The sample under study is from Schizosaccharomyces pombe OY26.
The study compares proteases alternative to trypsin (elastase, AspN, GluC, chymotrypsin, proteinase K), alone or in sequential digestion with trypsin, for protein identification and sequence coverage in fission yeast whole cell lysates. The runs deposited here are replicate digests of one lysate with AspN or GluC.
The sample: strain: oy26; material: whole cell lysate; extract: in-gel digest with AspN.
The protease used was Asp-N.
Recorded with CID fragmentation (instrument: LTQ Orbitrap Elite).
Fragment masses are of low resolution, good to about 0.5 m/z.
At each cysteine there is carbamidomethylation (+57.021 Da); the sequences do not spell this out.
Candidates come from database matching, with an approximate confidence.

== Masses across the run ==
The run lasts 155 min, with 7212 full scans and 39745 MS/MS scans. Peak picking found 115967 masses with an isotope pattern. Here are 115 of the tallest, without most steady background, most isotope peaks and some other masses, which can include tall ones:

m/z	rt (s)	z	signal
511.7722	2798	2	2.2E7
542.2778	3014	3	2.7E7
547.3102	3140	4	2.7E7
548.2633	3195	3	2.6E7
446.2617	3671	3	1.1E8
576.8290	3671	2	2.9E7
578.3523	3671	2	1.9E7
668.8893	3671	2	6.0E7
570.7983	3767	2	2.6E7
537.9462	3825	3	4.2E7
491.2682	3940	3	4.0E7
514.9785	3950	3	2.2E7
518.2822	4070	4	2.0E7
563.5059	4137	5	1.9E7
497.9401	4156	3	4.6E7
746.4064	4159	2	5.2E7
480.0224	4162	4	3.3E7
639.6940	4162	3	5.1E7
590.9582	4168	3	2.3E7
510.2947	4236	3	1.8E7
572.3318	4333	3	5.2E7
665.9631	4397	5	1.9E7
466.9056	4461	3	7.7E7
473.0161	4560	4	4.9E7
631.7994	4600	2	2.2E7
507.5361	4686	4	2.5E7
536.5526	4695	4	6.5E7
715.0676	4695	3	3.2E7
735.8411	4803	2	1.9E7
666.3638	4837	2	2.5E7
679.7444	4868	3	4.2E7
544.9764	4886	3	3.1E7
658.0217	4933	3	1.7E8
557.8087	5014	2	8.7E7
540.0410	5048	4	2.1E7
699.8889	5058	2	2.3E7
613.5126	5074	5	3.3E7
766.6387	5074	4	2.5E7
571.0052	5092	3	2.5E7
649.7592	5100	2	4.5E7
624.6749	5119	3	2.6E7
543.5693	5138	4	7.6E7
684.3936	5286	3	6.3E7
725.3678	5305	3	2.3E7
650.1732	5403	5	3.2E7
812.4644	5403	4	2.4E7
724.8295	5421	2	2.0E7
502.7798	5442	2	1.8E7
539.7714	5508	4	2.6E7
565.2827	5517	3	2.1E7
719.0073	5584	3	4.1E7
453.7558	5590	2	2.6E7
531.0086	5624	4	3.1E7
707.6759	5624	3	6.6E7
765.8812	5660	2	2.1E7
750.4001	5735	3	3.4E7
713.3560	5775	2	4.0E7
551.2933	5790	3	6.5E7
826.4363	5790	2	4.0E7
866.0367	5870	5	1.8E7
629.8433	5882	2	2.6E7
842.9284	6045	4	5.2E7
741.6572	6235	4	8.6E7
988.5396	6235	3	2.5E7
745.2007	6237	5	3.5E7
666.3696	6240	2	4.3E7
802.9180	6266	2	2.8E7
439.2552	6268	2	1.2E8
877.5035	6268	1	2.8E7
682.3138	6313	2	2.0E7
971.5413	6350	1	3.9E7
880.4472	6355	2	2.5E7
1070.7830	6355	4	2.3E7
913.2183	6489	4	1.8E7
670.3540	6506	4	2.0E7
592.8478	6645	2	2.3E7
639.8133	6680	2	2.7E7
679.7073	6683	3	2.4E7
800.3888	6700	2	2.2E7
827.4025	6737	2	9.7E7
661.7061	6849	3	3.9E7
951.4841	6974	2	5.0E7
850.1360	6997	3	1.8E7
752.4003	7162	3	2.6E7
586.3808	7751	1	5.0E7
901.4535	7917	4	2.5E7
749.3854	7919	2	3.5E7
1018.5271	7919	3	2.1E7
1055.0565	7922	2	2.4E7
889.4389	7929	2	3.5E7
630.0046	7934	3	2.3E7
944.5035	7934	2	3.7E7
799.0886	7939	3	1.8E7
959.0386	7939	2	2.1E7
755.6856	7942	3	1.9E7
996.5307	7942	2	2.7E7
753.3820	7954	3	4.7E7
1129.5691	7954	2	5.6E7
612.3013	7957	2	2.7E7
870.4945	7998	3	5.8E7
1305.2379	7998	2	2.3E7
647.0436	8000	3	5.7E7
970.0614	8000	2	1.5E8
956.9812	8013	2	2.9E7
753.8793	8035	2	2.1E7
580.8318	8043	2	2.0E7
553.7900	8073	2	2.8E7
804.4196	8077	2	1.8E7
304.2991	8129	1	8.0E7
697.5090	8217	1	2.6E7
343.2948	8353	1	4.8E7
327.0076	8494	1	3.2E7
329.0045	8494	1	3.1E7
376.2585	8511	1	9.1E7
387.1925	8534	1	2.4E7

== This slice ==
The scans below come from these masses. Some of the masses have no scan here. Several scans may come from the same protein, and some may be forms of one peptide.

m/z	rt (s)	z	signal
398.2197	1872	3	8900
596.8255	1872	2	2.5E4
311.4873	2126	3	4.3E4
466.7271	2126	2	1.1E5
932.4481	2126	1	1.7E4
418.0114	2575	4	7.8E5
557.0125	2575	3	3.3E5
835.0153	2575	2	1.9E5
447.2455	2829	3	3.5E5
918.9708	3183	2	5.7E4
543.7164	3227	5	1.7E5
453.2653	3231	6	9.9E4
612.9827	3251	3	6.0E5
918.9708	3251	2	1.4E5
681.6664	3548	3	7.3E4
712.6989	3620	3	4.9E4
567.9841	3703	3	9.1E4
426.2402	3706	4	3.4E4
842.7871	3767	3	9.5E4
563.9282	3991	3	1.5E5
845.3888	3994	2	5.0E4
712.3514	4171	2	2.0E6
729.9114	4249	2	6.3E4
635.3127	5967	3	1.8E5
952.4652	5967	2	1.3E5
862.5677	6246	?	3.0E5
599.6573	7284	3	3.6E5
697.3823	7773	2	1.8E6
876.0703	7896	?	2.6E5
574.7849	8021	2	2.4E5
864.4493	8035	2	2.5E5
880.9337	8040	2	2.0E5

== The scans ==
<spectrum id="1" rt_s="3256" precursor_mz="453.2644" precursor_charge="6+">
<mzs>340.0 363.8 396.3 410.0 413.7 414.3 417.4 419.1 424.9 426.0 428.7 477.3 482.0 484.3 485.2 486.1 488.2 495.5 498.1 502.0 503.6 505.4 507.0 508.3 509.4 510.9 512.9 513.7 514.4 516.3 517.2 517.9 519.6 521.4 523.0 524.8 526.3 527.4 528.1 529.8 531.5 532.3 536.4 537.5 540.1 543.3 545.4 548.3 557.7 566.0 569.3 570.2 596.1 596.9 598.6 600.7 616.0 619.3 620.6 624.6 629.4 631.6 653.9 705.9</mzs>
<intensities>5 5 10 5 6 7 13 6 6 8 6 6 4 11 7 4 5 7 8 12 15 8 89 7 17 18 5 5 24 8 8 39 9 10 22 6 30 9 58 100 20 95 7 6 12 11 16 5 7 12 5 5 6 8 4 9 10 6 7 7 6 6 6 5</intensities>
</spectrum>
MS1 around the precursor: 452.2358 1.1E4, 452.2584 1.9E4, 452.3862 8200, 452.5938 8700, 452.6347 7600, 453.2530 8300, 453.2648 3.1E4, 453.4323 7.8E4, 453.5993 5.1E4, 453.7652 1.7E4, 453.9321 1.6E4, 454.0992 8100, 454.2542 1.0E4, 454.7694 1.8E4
Interpretation: ANLRTQKRLAASVLKCGKRKVWM - fairly confident
Source protein: Large ribosomal subunit protein eL19A (rpl1901, P05734) (or a close relative)
Ions assigned: nothing assigned

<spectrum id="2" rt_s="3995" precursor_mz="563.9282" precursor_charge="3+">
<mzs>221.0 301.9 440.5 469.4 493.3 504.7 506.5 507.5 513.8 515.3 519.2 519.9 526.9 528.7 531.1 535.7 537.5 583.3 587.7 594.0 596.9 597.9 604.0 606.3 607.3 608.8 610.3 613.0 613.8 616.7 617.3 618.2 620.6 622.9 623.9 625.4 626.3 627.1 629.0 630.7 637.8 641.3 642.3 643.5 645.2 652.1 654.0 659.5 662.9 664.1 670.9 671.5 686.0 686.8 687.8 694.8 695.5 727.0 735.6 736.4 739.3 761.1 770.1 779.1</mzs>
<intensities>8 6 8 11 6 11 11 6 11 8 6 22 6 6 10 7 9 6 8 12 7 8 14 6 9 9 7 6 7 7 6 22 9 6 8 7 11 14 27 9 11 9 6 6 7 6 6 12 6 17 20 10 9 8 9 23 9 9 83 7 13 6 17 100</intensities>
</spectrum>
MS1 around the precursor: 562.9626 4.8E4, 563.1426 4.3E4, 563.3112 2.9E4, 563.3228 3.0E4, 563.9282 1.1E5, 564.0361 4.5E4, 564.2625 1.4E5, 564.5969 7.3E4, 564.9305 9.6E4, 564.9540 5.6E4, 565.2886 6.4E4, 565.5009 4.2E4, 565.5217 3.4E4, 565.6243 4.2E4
Interpretation: DWNPKTLREAEESD - fairly confident
Source protein: Putative uncharacterized oxidoreductase C1773.04 (SPBC1773.04, O94563)
Ions assigned: 779.1 b13++; 735.6 b12++; 694.8 y12++; 670.9 b11++; 506.5 b8++; 637.8 y11++; 641.3 b5; 221.0 y2; 606.3 b10++

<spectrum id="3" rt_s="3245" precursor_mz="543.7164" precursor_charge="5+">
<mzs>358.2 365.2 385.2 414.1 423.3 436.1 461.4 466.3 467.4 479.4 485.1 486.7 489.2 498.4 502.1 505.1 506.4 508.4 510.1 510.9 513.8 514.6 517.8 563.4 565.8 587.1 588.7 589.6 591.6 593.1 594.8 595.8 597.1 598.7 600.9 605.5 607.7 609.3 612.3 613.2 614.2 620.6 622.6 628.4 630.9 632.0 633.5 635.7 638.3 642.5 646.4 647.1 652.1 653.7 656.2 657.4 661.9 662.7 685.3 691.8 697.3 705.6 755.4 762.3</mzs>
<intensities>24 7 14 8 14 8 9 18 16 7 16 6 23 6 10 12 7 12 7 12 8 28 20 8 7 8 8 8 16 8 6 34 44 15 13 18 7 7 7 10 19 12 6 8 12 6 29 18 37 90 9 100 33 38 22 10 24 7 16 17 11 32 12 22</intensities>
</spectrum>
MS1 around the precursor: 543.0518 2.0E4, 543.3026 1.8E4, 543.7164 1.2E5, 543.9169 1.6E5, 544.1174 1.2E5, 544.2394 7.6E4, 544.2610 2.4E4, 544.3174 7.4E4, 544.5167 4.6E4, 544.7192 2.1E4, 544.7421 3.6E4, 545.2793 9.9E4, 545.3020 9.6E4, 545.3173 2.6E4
Interpretation: ANLRTQKRLAASVLKCGKRKVWM - fairly confident
Source protein: Large ribosomal subunit protein eL19A (rpl1901, P05734) (or a close relative)
Ions assigned: 597.1 y9++; 653.7 y10++; 705.6 b13++; 762.3 b14++; 656.2 b12++; 563.4 y4

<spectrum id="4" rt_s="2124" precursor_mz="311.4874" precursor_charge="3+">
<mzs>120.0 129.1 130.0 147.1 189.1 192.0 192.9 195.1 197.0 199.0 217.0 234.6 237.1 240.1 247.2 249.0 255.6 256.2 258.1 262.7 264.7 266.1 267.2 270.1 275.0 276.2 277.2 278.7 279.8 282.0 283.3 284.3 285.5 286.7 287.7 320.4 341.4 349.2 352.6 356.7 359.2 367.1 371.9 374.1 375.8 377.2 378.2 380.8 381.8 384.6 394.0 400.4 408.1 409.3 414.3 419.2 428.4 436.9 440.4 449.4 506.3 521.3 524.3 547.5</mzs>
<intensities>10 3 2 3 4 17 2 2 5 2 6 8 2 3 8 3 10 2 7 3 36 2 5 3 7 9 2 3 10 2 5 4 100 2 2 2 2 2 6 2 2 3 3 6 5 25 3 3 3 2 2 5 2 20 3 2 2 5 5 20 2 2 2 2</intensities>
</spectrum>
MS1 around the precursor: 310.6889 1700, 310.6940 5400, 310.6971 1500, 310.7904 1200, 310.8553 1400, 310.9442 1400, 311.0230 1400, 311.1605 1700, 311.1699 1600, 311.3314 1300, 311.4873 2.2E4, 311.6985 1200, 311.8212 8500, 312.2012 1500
Interpretation: DGHVFTEK - confident
Source protein: Putative uncharacterized oxidoreductase C1773.04 (SPBC1773.04, O94563)
Ions assigned: 377.2 y3; 409.3 y7++ or b4; 120.0 immonium F; 276.2 y2; 378.2 y3 isotope; 147.1 y1; 524.3 y4

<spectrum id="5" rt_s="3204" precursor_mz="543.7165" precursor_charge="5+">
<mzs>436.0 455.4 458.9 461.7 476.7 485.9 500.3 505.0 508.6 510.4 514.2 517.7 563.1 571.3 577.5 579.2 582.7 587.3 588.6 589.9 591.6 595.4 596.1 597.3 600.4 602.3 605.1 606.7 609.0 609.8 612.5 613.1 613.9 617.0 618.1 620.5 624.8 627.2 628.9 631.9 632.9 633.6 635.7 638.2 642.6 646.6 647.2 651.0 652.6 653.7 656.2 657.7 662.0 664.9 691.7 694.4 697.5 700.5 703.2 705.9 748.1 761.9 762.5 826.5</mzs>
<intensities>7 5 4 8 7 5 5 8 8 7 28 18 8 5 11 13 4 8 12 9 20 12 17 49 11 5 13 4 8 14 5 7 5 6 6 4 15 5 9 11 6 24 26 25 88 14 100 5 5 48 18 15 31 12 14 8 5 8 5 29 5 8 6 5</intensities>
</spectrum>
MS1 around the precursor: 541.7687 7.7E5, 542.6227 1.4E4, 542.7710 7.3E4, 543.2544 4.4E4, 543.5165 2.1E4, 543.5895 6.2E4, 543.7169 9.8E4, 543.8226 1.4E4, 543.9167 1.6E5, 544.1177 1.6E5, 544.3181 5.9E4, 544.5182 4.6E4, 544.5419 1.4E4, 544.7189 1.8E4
Interpretation: ANLRTQKRLAASVLKCGKRKVWM - fairly confident
Source protein: Large ribosomal subunit protein eL19A (rpl1901, P05734) (or a close relative)
Ions assigned: 653.7 y10++

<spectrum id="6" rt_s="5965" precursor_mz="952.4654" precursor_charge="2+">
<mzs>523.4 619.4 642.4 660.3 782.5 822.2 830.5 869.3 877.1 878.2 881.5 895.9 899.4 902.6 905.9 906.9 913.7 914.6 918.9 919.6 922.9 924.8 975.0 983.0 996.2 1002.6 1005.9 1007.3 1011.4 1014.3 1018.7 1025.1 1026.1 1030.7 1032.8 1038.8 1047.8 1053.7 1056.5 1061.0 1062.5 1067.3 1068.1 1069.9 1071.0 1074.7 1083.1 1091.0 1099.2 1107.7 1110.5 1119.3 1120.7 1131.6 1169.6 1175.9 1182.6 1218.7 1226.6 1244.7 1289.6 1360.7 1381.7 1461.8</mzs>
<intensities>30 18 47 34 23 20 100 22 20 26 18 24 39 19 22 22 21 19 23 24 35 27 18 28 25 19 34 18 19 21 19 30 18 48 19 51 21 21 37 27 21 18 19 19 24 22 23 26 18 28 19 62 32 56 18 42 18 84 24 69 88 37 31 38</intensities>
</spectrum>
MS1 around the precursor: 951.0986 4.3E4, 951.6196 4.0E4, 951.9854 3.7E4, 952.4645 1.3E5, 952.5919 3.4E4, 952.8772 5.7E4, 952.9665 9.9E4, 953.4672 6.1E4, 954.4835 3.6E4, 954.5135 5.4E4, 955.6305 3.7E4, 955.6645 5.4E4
Interpretation: DQAQTAASTVTGLHPIYM - confident
Source protein: Probable cysteine desulfurase, mitochondrial (SPBC21D10.11c, O74351)
Ions assigned: 830.5 y7; 1289.6 y12; 1218.7 y11; 1244.7 b13; 1131.6 y10; 1030.7 y9; 642.4 y5-H2O; 1461.8 y14; 1360.7 y13; 660.3 y5; 1381.7 b14; 523.4 y4; 878.2 b17++; 1226.6 b13-H2O; 1074.7 b11

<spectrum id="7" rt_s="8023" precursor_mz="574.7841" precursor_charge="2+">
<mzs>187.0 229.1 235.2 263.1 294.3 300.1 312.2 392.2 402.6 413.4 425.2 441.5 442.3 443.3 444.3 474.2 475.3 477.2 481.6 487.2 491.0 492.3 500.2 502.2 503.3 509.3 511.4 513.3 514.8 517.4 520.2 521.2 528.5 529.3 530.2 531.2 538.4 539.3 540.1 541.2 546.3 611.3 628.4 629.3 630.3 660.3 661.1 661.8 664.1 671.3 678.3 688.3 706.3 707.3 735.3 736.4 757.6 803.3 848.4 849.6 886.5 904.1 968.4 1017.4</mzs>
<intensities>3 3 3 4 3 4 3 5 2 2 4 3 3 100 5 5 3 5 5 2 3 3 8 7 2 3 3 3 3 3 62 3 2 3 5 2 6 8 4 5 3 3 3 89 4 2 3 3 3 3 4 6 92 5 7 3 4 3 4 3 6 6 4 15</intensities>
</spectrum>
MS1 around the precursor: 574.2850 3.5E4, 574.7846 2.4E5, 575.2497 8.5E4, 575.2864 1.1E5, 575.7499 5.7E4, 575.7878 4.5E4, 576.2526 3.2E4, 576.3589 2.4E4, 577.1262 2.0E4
Interpretation: DFEGAWPTLI - confident
Source protein: Defective in cullin neddylation protein 1 (dcn1, Q8WZK4)
Ions assigned: 443.3 y4; 706.3 b6; 629.3 y5; 520.2 b5; 1017.4 b9; 502.2 b5-H2O; 688.3 b6-H2O; 886.5 y8; 392.2 b3; 707.3 b6 isotope; 444.3 y4 isotope; 630.3 y5 isotope; 678.3 a6; 263.1 b2; 521.2 b5 isotope; 803.3 b7; 503.3 b5-H2O isotope

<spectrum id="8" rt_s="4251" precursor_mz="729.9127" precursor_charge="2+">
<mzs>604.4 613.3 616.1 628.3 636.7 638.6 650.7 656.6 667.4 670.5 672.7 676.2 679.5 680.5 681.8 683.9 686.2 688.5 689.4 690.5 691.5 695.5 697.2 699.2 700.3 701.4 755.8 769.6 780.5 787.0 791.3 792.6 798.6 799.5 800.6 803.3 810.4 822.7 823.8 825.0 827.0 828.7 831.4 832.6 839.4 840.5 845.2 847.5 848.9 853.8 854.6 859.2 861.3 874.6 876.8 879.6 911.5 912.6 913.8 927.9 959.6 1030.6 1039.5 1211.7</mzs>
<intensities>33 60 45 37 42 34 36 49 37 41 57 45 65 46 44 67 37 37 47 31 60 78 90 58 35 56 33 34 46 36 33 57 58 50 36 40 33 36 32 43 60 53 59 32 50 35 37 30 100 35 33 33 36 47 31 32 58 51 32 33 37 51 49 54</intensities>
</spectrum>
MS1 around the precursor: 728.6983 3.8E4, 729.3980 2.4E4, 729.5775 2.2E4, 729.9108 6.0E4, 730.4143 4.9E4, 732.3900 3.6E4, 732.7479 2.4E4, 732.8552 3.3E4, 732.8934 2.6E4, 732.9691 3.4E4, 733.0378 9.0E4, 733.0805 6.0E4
Interpretation: DLAEAQVKALTAKT - fairly confident
Source protein: Putative uncharacterized oxidoreductase C1773.04 (SPBC1773.04, O94563)
Ions assigned: 831.4 y8; 1211.7 b12; 1030.6 y10; 1039.5 b10; 959.6 y9; 628.3 b6; 604.4 y6; 832.6 y8 isotope

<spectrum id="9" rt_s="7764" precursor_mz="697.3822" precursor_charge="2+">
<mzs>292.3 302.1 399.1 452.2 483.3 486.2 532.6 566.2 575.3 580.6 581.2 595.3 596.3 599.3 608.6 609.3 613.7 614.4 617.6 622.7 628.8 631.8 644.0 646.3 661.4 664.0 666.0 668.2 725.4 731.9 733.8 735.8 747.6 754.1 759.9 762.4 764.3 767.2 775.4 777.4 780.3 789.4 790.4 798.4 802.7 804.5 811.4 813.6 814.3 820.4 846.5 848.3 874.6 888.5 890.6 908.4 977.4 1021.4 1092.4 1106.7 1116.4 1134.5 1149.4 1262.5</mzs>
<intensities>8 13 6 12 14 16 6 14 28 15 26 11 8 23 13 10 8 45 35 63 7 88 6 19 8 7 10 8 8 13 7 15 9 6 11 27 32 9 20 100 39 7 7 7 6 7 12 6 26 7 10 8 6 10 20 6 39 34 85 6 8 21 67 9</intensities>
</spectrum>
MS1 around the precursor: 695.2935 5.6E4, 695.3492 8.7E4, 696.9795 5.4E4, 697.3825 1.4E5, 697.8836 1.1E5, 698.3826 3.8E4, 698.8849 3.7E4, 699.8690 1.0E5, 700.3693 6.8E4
Interpretation: DATESLYKLAGLL - confident
Source protein: Putative uncharacterized oxidoreductase C1773.04 (SPBC1773.04, O94563)
Ions assigned: 777.4 y7; 631.8 b12++; 1092.4 b10; 1149.4 b11; 614.4 y6; 780.3 b7; 977.4 y9; 1021.4 b9; 575.3 b11++; 890.6 y8; 486.2 y5; 302.1 y3; 1262.5 b12; 399.1 b4-H2O; 1106.7 y10; 908.4 b8

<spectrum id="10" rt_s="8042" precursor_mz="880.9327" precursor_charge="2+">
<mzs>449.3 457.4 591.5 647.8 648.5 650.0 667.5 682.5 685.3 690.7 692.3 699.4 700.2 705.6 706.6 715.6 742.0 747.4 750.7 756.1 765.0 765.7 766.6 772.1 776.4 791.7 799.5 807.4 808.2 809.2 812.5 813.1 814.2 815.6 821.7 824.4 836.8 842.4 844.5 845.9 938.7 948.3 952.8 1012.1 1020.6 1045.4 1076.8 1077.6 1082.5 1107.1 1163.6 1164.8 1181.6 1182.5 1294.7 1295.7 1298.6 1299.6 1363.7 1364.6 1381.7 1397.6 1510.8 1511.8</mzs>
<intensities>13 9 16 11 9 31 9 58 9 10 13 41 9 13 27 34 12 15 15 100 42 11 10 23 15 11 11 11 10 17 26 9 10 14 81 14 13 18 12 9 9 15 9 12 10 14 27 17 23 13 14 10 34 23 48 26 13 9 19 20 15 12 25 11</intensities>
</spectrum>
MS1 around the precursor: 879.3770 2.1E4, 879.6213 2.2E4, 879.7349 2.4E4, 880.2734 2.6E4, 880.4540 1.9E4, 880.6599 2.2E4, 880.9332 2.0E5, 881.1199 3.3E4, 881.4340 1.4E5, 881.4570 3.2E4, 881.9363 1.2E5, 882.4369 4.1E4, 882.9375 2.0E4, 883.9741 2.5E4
Interpretation: DDELHLTEEVLSFLT - confident
Source protein: PX domain-containing protein C1450.12 (SPCC1450.12, Q9Y7N9)
Ions assigned: 821.7 b14++; 1294.7 b11; 765.0 b13++; 1181.6 b10; 1295.7 b11 isotope; 1510.8 b13-H2O; 1082.5 b9; 1182.5 b10 isotope; 1363.7 b12-H2O; 1381.7 b12; 1163.6 b10-H2O; 824.4 b7; 449.3 y4-H2O; 1511.8 b13-H2O isotope; 1020.6 y9-H2O

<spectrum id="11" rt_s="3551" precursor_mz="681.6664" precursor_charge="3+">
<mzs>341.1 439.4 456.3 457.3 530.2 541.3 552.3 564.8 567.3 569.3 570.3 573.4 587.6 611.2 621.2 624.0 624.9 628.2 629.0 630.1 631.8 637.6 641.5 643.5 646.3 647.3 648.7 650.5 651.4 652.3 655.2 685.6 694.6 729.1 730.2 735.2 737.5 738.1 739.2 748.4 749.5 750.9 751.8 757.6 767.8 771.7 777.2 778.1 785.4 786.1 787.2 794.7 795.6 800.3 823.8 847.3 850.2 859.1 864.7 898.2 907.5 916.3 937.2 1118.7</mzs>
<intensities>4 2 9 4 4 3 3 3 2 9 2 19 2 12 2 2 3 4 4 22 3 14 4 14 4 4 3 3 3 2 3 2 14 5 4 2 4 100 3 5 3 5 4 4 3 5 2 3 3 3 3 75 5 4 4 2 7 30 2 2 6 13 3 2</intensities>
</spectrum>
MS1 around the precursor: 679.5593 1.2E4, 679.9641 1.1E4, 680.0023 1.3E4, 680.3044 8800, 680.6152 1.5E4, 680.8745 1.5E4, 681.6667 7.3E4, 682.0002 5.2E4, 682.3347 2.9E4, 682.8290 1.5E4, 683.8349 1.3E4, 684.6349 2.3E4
Interpretation: DPNEISEISNANSRQNVR - fairly confident
Source protein: Large ribosomal subunit protein eL19A (rpl1901, P05734)
Ions assigned: 738.1 y13++; 794.7 y14++; 859.1 y15++; 630.1 y11++; 573.4 y10++; 694.6 y12++; 916.3 y16++; 611.2 y16+++; 456.3 b4; 569.3 b5; 457.3 b4 isotope; 570.3 b5 isotope

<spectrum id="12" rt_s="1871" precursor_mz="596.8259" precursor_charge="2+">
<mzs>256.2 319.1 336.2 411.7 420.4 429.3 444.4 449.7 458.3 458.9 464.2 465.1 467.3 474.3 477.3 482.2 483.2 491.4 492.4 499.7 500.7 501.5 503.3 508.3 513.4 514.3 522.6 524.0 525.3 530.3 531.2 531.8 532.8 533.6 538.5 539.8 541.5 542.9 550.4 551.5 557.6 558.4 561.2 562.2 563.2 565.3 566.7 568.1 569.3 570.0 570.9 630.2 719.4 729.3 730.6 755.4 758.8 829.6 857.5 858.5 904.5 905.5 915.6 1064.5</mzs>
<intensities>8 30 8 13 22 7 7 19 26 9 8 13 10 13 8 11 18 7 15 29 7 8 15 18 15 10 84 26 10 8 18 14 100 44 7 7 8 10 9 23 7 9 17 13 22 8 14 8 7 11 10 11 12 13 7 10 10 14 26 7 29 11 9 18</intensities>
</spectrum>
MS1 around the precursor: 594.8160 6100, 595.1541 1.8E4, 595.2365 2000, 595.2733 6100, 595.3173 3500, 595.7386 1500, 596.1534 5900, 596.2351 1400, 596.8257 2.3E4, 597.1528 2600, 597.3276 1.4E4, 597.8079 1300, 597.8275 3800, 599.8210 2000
Interpretation: KCGKRKVWM - confident
Source protein: Large ribosomal subunit protein eL19A (rpl1901, P05734) (or a close relative)
Ions assigned: 532.8 y8++; 522.6 b8++; 319.1 y2-NH3; 904.5 y7; 857.5 b7; 563.2 y4; 1064.5 y8; 474.3 b4; 719.4 y5; 905.5 y7 isotope; 630.2 b5; 336.2 y2; 858.5 b7 isotope; 429.3 b7++

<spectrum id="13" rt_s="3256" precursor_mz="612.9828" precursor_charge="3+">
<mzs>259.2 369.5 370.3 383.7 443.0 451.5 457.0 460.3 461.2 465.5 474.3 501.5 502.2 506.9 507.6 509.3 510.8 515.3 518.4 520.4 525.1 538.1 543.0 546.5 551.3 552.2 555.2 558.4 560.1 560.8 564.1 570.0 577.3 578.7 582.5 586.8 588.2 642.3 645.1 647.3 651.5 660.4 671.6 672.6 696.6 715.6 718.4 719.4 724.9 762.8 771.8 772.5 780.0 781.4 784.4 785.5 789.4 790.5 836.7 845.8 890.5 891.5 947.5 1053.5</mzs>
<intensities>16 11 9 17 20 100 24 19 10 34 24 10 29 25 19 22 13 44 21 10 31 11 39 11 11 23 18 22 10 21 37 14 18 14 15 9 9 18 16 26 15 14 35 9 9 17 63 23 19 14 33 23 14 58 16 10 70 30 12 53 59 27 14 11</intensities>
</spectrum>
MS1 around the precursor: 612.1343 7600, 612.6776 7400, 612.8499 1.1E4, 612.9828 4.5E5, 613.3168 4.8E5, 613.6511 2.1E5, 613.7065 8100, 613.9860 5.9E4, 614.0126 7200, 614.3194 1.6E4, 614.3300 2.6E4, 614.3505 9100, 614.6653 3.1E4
Interpretation: EKREQLYTAAEKIEE - tentative; or EKREQIYTAAEKIEE - tentative
These differ only by I and L, which have the same mass.
Source protein: Large ribosomal subunit protein eL19A (rpl1901, P05734) (or a close relative)
Ions assigned (first sequence): 789.4 y7; 718.4 y6; 890.5 y8; 781.4 b13++ or y13-H2O++; 845.8 b14++; 525.1 b8++; 891.5 y8 isotope; 647.3 y5; 474.3 b7++; 719.4 y6 isotope; 560.8 b9++; 518.4 y4 or y9-H2O++; 784.4 b6; 651.5 b11-H2O++; 947.5 b7; 660.4 b11++; 1053.5 y9; 785.5 b6 isotope

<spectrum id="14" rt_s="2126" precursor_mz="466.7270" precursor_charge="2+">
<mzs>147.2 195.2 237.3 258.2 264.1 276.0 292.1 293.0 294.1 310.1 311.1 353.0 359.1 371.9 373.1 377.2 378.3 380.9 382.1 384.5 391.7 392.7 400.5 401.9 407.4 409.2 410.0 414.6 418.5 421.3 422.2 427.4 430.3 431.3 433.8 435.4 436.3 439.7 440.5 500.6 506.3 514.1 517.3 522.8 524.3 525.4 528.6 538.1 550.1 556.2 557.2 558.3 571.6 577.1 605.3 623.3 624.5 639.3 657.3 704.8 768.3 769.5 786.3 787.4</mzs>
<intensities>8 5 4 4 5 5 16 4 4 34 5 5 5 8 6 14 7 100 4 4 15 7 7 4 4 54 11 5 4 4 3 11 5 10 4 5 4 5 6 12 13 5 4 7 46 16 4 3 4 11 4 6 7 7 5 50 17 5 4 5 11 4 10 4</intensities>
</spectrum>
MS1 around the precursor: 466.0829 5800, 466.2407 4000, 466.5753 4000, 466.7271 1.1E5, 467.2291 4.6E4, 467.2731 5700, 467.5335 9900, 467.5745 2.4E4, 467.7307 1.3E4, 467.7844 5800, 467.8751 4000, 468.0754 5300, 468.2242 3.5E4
Same neutral mass as scan 4, in a different charge state and at about the same time. Recurring here: scan 4's y1, y3 and y4.
Interpretation: DGHVFTEK - confident
Source protein: Putative uncharacterized oxidoreductase C1773.04 (SPBC1773.04, O94563)
Ions assigned: 380.9 y6++; 409.2 b4; 623.3 y5; 524.3 y4; 310.1 b3; 624.5 y5 isotope; 525.4 y4 isotope; 292.1 b3-H2O; 377.2 y3; 506.3 y4-H2O; 768.3 b7-H2O; 556.2 b5; 786.3 b7; 371.9 y6-H2O++; 147.2 y1; 605.3 y5-H2O; 639.3 b6-H2O; 557.2 b5 isotope; 258.2 y2-H2O; 657.3 b6; 787.4 b7 isotope

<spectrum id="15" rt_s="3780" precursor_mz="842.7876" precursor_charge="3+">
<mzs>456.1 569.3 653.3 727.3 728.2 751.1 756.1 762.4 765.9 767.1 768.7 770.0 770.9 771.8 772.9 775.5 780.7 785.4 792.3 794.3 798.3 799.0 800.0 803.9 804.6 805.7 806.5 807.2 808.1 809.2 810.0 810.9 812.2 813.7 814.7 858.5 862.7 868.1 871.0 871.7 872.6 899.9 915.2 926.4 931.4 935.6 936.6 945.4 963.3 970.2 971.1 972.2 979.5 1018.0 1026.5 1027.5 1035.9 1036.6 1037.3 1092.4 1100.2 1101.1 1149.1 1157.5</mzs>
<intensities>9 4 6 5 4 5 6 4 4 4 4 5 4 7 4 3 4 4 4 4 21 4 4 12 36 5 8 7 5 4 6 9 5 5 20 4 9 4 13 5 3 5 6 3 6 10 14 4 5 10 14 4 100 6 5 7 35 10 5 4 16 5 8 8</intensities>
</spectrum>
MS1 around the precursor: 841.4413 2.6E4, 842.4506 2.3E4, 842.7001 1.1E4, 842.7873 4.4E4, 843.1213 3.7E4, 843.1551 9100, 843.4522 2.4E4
Interpretation: DPNEISEISNANSRQNVRKLIK as its M+1 isotope - fairly confident
Source protein: Large ribosomal subunit protein eL19A (rpl1901, P05734)
Ions assigned: 979.5 y17++; 804.6 y21+++; 1035.9 y18++; 798.3 y21-H2O+++; 814.7 y14++; 1100.2 y19++; 871.0 y15++; 970.2 y17-H2O++; 935.6 y16++; 456.1 b4; 785.4 b7; 569.3 b5

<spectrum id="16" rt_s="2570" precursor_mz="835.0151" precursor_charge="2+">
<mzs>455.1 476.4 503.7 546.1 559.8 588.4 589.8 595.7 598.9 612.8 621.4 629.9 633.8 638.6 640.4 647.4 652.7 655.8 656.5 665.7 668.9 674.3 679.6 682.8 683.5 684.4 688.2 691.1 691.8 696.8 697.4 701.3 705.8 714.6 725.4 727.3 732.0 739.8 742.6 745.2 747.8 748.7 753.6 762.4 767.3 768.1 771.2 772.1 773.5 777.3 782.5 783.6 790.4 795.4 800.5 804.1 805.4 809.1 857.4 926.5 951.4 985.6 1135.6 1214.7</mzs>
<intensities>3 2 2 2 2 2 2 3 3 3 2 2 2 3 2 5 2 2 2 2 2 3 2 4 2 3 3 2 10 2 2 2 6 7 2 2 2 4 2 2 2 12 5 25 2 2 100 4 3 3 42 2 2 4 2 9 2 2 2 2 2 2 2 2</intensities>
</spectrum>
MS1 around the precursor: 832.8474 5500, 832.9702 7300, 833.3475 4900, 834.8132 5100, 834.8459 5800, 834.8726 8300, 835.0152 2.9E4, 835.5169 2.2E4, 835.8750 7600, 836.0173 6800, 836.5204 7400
Interpretation: ANLRTQKRLAASVLK - confident
Source protein: Large ribosomal subunit protein eL19A (rpl1901, P05734) (or a close relative)
Ions assigned: 762.4 b14++; 795.4 b7-NH3; 455.1 b4; 1214.7 y11; 701.3 y7; 742.6 y13++; 683.5 y7-H2O

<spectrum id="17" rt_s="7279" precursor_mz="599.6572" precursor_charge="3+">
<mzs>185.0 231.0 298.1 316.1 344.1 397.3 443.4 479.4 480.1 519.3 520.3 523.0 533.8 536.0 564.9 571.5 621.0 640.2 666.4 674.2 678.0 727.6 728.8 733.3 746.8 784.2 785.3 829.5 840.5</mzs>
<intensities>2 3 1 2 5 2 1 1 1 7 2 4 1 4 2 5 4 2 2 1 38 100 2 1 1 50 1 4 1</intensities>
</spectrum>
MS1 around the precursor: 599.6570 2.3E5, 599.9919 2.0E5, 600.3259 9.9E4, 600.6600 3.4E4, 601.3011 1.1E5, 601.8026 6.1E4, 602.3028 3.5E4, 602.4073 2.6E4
Interpretation: DDIVNVALKYFPQFK - confident
Source protein: Putative uncharacterized oxidoreductase C1773.04 (SPBC1773.04, O94563)
Ions assigned: 727.6 y12++; 784.2 y13++; 678.0 y11++; 519.3 y4; 571.5 y9++; 344.1 b3; 523.0 y13+++; 621.0 y10++; 536.0 y8++; 829.5 y6; 231.0 b2; 520.3 y4 isotope; 840.5 b8

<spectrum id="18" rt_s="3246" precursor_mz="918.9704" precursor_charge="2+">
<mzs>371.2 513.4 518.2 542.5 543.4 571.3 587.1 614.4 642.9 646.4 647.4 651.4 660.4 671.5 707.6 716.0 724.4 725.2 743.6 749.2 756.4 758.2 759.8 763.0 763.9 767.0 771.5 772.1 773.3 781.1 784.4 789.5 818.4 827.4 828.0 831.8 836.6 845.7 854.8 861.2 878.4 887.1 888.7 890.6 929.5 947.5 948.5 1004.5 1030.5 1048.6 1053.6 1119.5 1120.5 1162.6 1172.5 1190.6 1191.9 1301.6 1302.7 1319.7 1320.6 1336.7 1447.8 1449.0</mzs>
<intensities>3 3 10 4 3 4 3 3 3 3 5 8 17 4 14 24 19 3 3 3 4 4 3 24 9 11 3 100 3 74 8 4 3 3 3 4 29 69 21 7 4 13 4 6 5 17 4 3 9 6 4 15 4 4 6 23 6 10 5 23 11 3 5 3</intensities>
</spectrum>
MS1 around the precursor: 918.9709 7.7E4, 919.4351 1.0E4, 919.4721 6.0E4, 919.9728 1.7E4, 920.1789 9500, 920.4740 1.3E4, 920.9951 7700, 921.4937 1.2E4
Interpretation: EKREQLYTAAEKIEE - tentative; or EKREQIYTAAEKIEE - tentative
These differ only by I and L, which have the same mass.
Source protein: Large ribosomal subunit protein eL19A (rpl1901, P05734) (or a close relative)
Ions assigned (first sequence): 772.1 b13-H2O++; 781.1 b13++; 845.7 b14++ or y14-H2O++; 836.6 b14-H2O++; 1319.7 b11; 1190.6 b10; 854.8 y14++; 724.4 b12++; 947.5 b7; 660.4 b11++; 1119.5 b9; 1320.6 b11 isotope; 518.2 y4; 1301.6 b11-H2O; 1030.5 b8-H2O; 651.4 b11-H2O++; 784.4 b6; 1172.5 b10-H2O; 1048.6 b8; 890.6 y8; 647.4 y5; 1447.8 b12; 929.5 b7-H2O; 1120.5 b9 isotope; 671.5 b5; 789.5 y7; 1053.6 y9; 948.5 b7 isotope; 756.4 a6; 1449.0 b12 isotope; 771.5 y7-H2O

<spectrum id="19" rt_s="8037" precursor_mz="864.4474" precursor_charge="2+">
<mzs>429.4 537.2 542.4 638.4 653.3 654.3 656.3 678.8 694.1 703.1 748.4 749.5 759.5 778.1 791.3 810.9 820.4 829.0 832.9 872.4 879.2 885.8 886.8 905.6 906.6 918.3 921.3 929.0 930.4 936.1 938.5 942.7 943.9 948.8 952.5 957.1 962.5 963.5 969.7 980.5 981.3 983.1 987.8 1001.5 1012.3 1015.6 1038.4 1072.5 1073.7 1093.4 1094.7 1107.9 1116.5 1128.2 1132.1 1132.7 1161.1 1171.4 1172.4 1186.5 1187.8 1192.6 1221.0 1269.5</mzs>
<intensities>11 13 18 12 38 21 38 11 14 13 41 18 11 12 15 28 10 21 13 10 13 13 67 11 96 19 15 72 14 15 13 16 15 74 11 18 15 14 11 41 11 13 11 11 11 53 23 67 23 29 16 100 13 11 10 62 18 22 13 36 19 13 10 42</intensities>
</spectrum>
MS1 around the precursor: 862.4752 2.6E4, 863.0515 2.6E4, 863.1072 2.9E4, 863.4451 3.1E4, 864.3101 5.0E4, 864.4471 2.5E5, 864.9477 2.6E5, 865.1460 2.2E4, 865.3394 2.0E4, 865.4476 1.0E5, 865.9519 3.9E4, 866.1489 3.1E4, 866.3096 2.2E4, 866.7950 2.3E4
Interpretation: DSPELNPNILVEQFI - fairly confident
Source protein: PX domain-containing protein C1450.12 (SPCC1450.12, Q9Y7N9)
Ions assigned: 1072.5 y9; 980.5 b9; 748.4 y6; 656.3 b6; 1186.5 y10; 1093.4 b10; 1073.7 y9 isotope; 749.5 y6 isotope; 542.4 b5; 962.5 b9-H2O; 1192.6 b11; 638.4 b6-H2O

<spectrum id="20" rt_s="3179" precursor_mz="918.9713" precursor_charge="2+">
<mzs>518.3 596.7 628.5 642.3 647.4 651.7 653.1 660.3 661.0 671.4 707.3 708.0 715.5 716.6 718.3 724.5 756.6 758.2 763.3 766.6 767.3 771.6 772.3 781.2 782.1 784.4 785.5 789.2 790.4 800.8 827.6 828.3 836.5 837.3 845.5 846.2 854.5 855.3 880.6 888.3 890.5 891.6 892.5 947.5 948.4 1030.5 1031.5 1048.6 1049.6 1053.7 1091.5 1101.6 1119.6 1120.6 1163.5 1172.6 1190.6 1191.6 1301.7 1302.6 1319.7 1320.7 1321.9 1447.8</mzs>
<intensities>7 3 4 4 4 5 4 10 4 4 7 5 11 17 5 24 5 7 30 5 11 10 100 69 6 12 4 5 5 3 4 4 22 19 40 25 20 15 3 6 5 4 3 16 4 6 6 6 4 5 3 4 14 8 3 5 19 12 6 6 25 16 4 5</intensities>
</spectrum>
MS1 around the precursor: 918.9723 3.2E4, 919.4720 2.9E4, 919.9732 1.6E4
Interpretation: EKREQLYTAAEKIEE - tentative; or EKREQIYTAAEKIEE - tentative
These differ only by I and L, which have the same mass.
Source protein: Large ribosomal subunit protein eL19A (rpl1901, P05734) (or a close relative)
Ions assigned (first sequence): 772.3 y7-NH3; 781.2 b13++; 845.5 b14++ or y14-H2O++; 1319.7 b11; 724.5 b12++; 854.5 y14++; 1190.6 b10; 1320.7 b11 isotope; 947.5 b7; 1119.6 b9; 1191.6 b10 isotope; 784.4 b6; 767.3 b6-NH3; 660.3 b11++; 1120.6 b9 isotope; 518.3 y4; 1301.7 b11-H2O; 1030.5 b8-H2O; 1048.6 b8; 790.4 y13++; 1172.6 b10-H2O; 718.3 y6; 890.5 y8; 1447.8 b12; 948.4 b7 isotope; 1101.6 b9-H2O; 647.4 y5; 1049.6 b8 isotope; 785.5 b6 isotope; 671.4 b5

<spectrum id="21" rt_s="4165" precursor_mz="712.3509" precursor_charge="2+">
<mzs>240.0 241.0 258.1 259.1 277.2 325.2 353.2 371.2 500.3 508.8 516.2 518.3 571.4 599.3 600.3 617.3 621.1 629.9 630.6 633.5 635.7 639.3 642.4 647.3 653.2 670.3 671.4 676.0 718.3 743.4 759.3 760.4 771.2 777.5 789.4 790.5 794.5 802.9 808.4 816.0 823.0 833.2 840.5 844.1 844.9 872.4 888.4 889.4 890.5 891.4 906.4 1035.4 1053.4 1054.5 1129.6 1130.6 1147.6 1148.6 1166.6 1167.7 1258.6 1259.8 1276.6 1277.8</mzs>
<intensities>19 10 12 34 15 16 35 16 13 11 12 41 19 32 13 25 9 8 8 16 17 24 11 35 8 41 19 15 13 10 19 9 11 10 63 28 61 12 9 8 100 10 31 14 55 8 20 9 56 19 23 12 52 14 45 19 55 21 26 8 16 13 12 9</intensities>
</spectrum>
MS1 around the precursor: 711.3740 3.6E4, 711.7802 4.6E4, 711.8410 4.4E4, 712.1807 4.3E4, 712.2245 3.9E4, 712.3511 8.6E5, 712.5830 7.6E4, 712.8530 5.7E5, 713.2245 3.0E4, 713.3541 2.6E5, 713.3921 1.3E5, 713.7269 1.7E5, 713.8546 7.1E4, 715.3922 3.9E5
Interpretation: EQLYTAAEKIEE - tentative; or EQIYTAAEKIEE - tentative
These differ only by I and L, which have the same mass.
Source protein: Large ribosomal subunit protein eL19A (rpl1901, P05734) (or a close relative)
Ions assigned (first sequence): 789.4 y7; 890.5 y8; 1147.6 b10; 1053.4 y9; 1129.6 b10-H2O; 518.3 y4; 353.2 b3-H2O; 647.3 y5; 259.1 y2-H2O; 790.5 y7 isotope; 1166.6 y10; 617.3 b5-H2O; 906.4 b8; 888.4 b8-H2O; 759.3 b7-H2O; 240.0 b2-H2O; 891.4 y8 isotope; 371.2 b3; 1258.6 b11-H2O; 1054.5 y9 isotope; 718.3 y6; 500.3 y4-H2O; 1035.4 y9-H2O; 516.2 b4-H2O; 1276.6 b11; 258.1 b2; 777.5 b7; 1277.8 b11 isotope; 872.4 y8-H2O; 1167.7 y10 isotope

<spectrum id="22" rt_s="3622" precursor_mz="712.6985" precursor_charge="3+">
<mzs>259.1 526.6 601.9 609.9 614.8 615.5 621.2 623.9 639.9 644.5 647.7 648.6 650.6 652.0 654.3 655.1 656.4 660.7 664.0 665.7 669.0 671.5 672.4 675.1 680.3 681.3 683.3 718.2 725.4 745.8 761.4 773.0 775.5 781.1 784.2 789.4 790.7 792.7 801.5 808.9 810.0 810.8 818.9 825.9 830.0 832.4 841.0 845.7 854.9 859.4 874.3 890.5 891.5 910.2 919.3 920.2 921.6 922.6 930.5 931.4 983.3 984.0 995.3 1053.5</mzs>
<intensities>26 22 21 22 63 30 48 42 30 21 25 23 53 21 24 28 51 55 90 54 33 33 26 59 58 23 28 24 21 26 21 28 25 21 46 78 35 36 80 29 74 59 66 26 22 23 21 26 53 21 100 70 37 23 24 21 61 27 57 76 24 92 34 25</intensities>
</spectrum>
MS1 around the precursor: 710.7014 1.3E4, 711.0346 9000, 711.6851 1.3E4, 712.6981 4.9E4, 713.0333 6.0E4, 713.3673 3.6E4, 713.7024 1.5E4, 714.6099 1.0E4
Interpretation: AVEEKREQLYTAAEKIEE - tentative; or AVEEKREQIYTAAEKIEE - tentative
These differ only by I and L, which have the same mass.
Source protein: Large ribosomal subunit protein eL19A (rpl1901, P05734) (or a close relative)
Ions assigned (first sequence): 874.3 b15++; 984.0 y16++; 664.0 b17+++; 789.4 y7; 810.0 b14++; 890.5 y8; 930.5 b16++; 854.9 y14++; 623.9 b10++; 891.5 y8 isotope; 995.3 b17++; 745.8 b13++; 259.1 y2-H2O; 1053.5 y9; 647.7 y11++; 718.2 y6; 919.3 y15++

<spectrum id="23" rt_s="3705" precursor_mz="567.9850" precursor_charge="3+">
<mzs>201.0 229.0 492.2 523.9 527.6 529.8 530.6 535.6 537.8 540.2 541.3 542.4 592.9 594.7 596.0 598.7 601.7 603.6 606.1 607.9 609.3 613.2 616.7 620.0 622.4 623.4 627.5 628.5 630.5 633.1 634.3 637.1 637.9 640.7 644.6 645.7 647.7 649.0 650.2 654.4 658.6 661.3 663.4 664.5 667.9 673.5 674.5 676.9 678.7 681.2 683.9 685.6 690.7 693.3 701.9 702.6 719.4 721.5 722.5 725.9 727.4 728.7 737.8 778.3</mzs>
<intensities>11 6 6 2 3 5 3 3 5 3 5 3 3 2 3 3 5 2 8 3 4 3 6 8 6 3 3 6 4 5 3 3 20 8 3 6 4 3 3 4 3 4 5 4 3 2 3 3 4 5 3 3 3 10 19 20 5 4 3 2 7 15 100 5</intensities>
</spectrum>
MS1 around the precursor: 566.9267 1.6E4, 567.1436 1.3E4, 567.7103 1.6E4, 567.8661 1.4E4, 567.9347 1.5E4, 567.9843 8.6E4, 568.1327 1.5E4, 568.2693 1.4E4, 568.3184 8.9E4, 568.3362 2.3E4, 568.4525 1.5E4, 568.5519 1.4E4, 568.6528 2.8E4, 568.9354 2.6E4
Interpretation: DLAEAQVKALTAKTDK - confident
Source protein: Putative uncharacterized oxidoreductase C1773.04 (SPBC1773.04, O94563)
Ions assigned: 737.8 y14++; 701.9 y13++; 728.7 y14-H2O++; 201.0 a2; 693.3 y13-H2O++ or y13-NH3++; 606.1 b12++; 727.4 b7; 663.4 y6

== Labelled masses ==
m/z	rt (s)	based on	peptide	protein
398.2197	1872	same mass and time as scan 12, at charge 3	KCGKRKVWM	rpl1901 (or a close relative)
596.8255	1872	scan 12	KCGKRKVWM	rpl1901 (or a close relative)
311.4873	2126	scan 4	DGHVFTEK	SPBC1773.04
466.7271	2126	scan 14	DGHVFTEK	SPBC1773.04
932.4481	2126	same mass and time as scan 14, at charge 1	DGHVFTEK	SPBC1773.04
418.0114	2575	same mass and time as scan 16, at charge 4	ANLRTQKRLAASVLK	rpl1901 (or a close relative)
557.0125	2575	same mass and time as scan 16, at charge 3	ANLRTQKRLAASVLK	rpl1901 (or a close relative)
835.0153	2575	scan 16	ANLRTQKRLAASVLK	rpl1901 (or a close relative)
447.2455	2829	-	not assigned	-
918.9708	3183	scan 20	EKREQLYTAAEKIEE (I or L uncertain)	rpl1901 (or a close relative)
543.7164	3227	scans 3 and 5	ANLRTQKRLAASVLKCGKRKVWM	rpl1901 (or a close relative)
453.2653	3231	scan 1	ANLRTQKRLAASVLKCGKRKVWM	rpl1901 (or a close relative)
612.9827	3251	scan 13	EKREQLYTAAEKIEE (I or L uncertain)	rpl1901 (or a close relative)
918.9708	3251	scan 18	EKREQLYTAAEKIEE (I or L uncertain)	rpl1901 (or a close relative)
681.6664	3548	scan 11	DPNEISEISNANSRQNVR	rpl1901
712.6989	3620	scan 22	AVEEKREQLYTAAEKIEE (I or L uncertain)	rpl1901 (or a close relative)
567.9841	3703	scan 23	DLAEAQVKALTAKTDK	SPBC1773.04
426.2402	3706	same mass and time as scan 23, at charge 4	DLAEAQVKALTAKTDK	SPBC1773.04
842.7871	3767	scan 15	DPNEISEISNANSRQNVRKLIK as its M+1 isotope	rpl1901
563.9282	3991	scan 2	DWNPKTLREAEESD	SPBC1773.04
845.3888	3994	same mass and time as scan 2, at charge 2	DWNPKTLREAEESD	SPBC1773.04
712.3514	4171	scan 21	EQLYTAAEKIEE (I or L uncertain)	rpl1901 (or a close relative)
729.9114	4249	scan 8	DLAEAQVKALTAKT	SPBC1773.04
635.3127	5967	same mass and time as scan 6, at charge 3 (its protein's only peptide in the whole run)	DQAQTAASTVTGLHPIYM	SPBC21D10.11c (rests on one peptide)
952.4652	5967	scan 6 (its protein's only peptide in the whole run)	DQAQTAASTVTGLHPIYM	SPBC21D10.11c (rests on one peptide)
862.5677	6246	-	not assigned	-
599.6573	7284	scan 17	DDIVNVALKYFPQFK	SPBC1773.04
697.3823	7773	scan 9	DATESLYKLAGLL	SPBC1773.04
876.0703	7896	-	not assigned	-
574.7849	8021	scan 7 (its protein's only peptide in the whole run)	DFEGAWPTLI	dcn1 (rests on one peptide)
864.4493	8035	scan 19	DSPELNPNILVEQFI	SPCC1450.12
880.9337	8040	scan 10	DDELHLTEEVLSFLT	SPCC1450.12

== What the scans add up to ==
- Scans 1, 3, 5, 11, 12, 13, 15, 16, 18, 20, 21 and 22: 8 peptides of Large ribosomal subunit protein eL19A (rpl1901, P05734). These scans cover residues 2-46 and 176-193 of its 193 residues. 6 of the peptides could also come from a close relative.
- Scans 2, 4, 8, 9, 14, 17 and 23: 6 peptides of Putative uncharacterized oxidoreductase C1773.04 (SPBC1773.04, O94563). These scans cover residues 140-161, 243-258, 271-285 and 324-336 of its 336 residues.
- Scans 10 and 19: 2 peptides of PX domain-containing protein C1450.12 (SPCC1450.12, Q9Y7N9). These scans cover residues 290-304 and 606-620 of its 821 residues.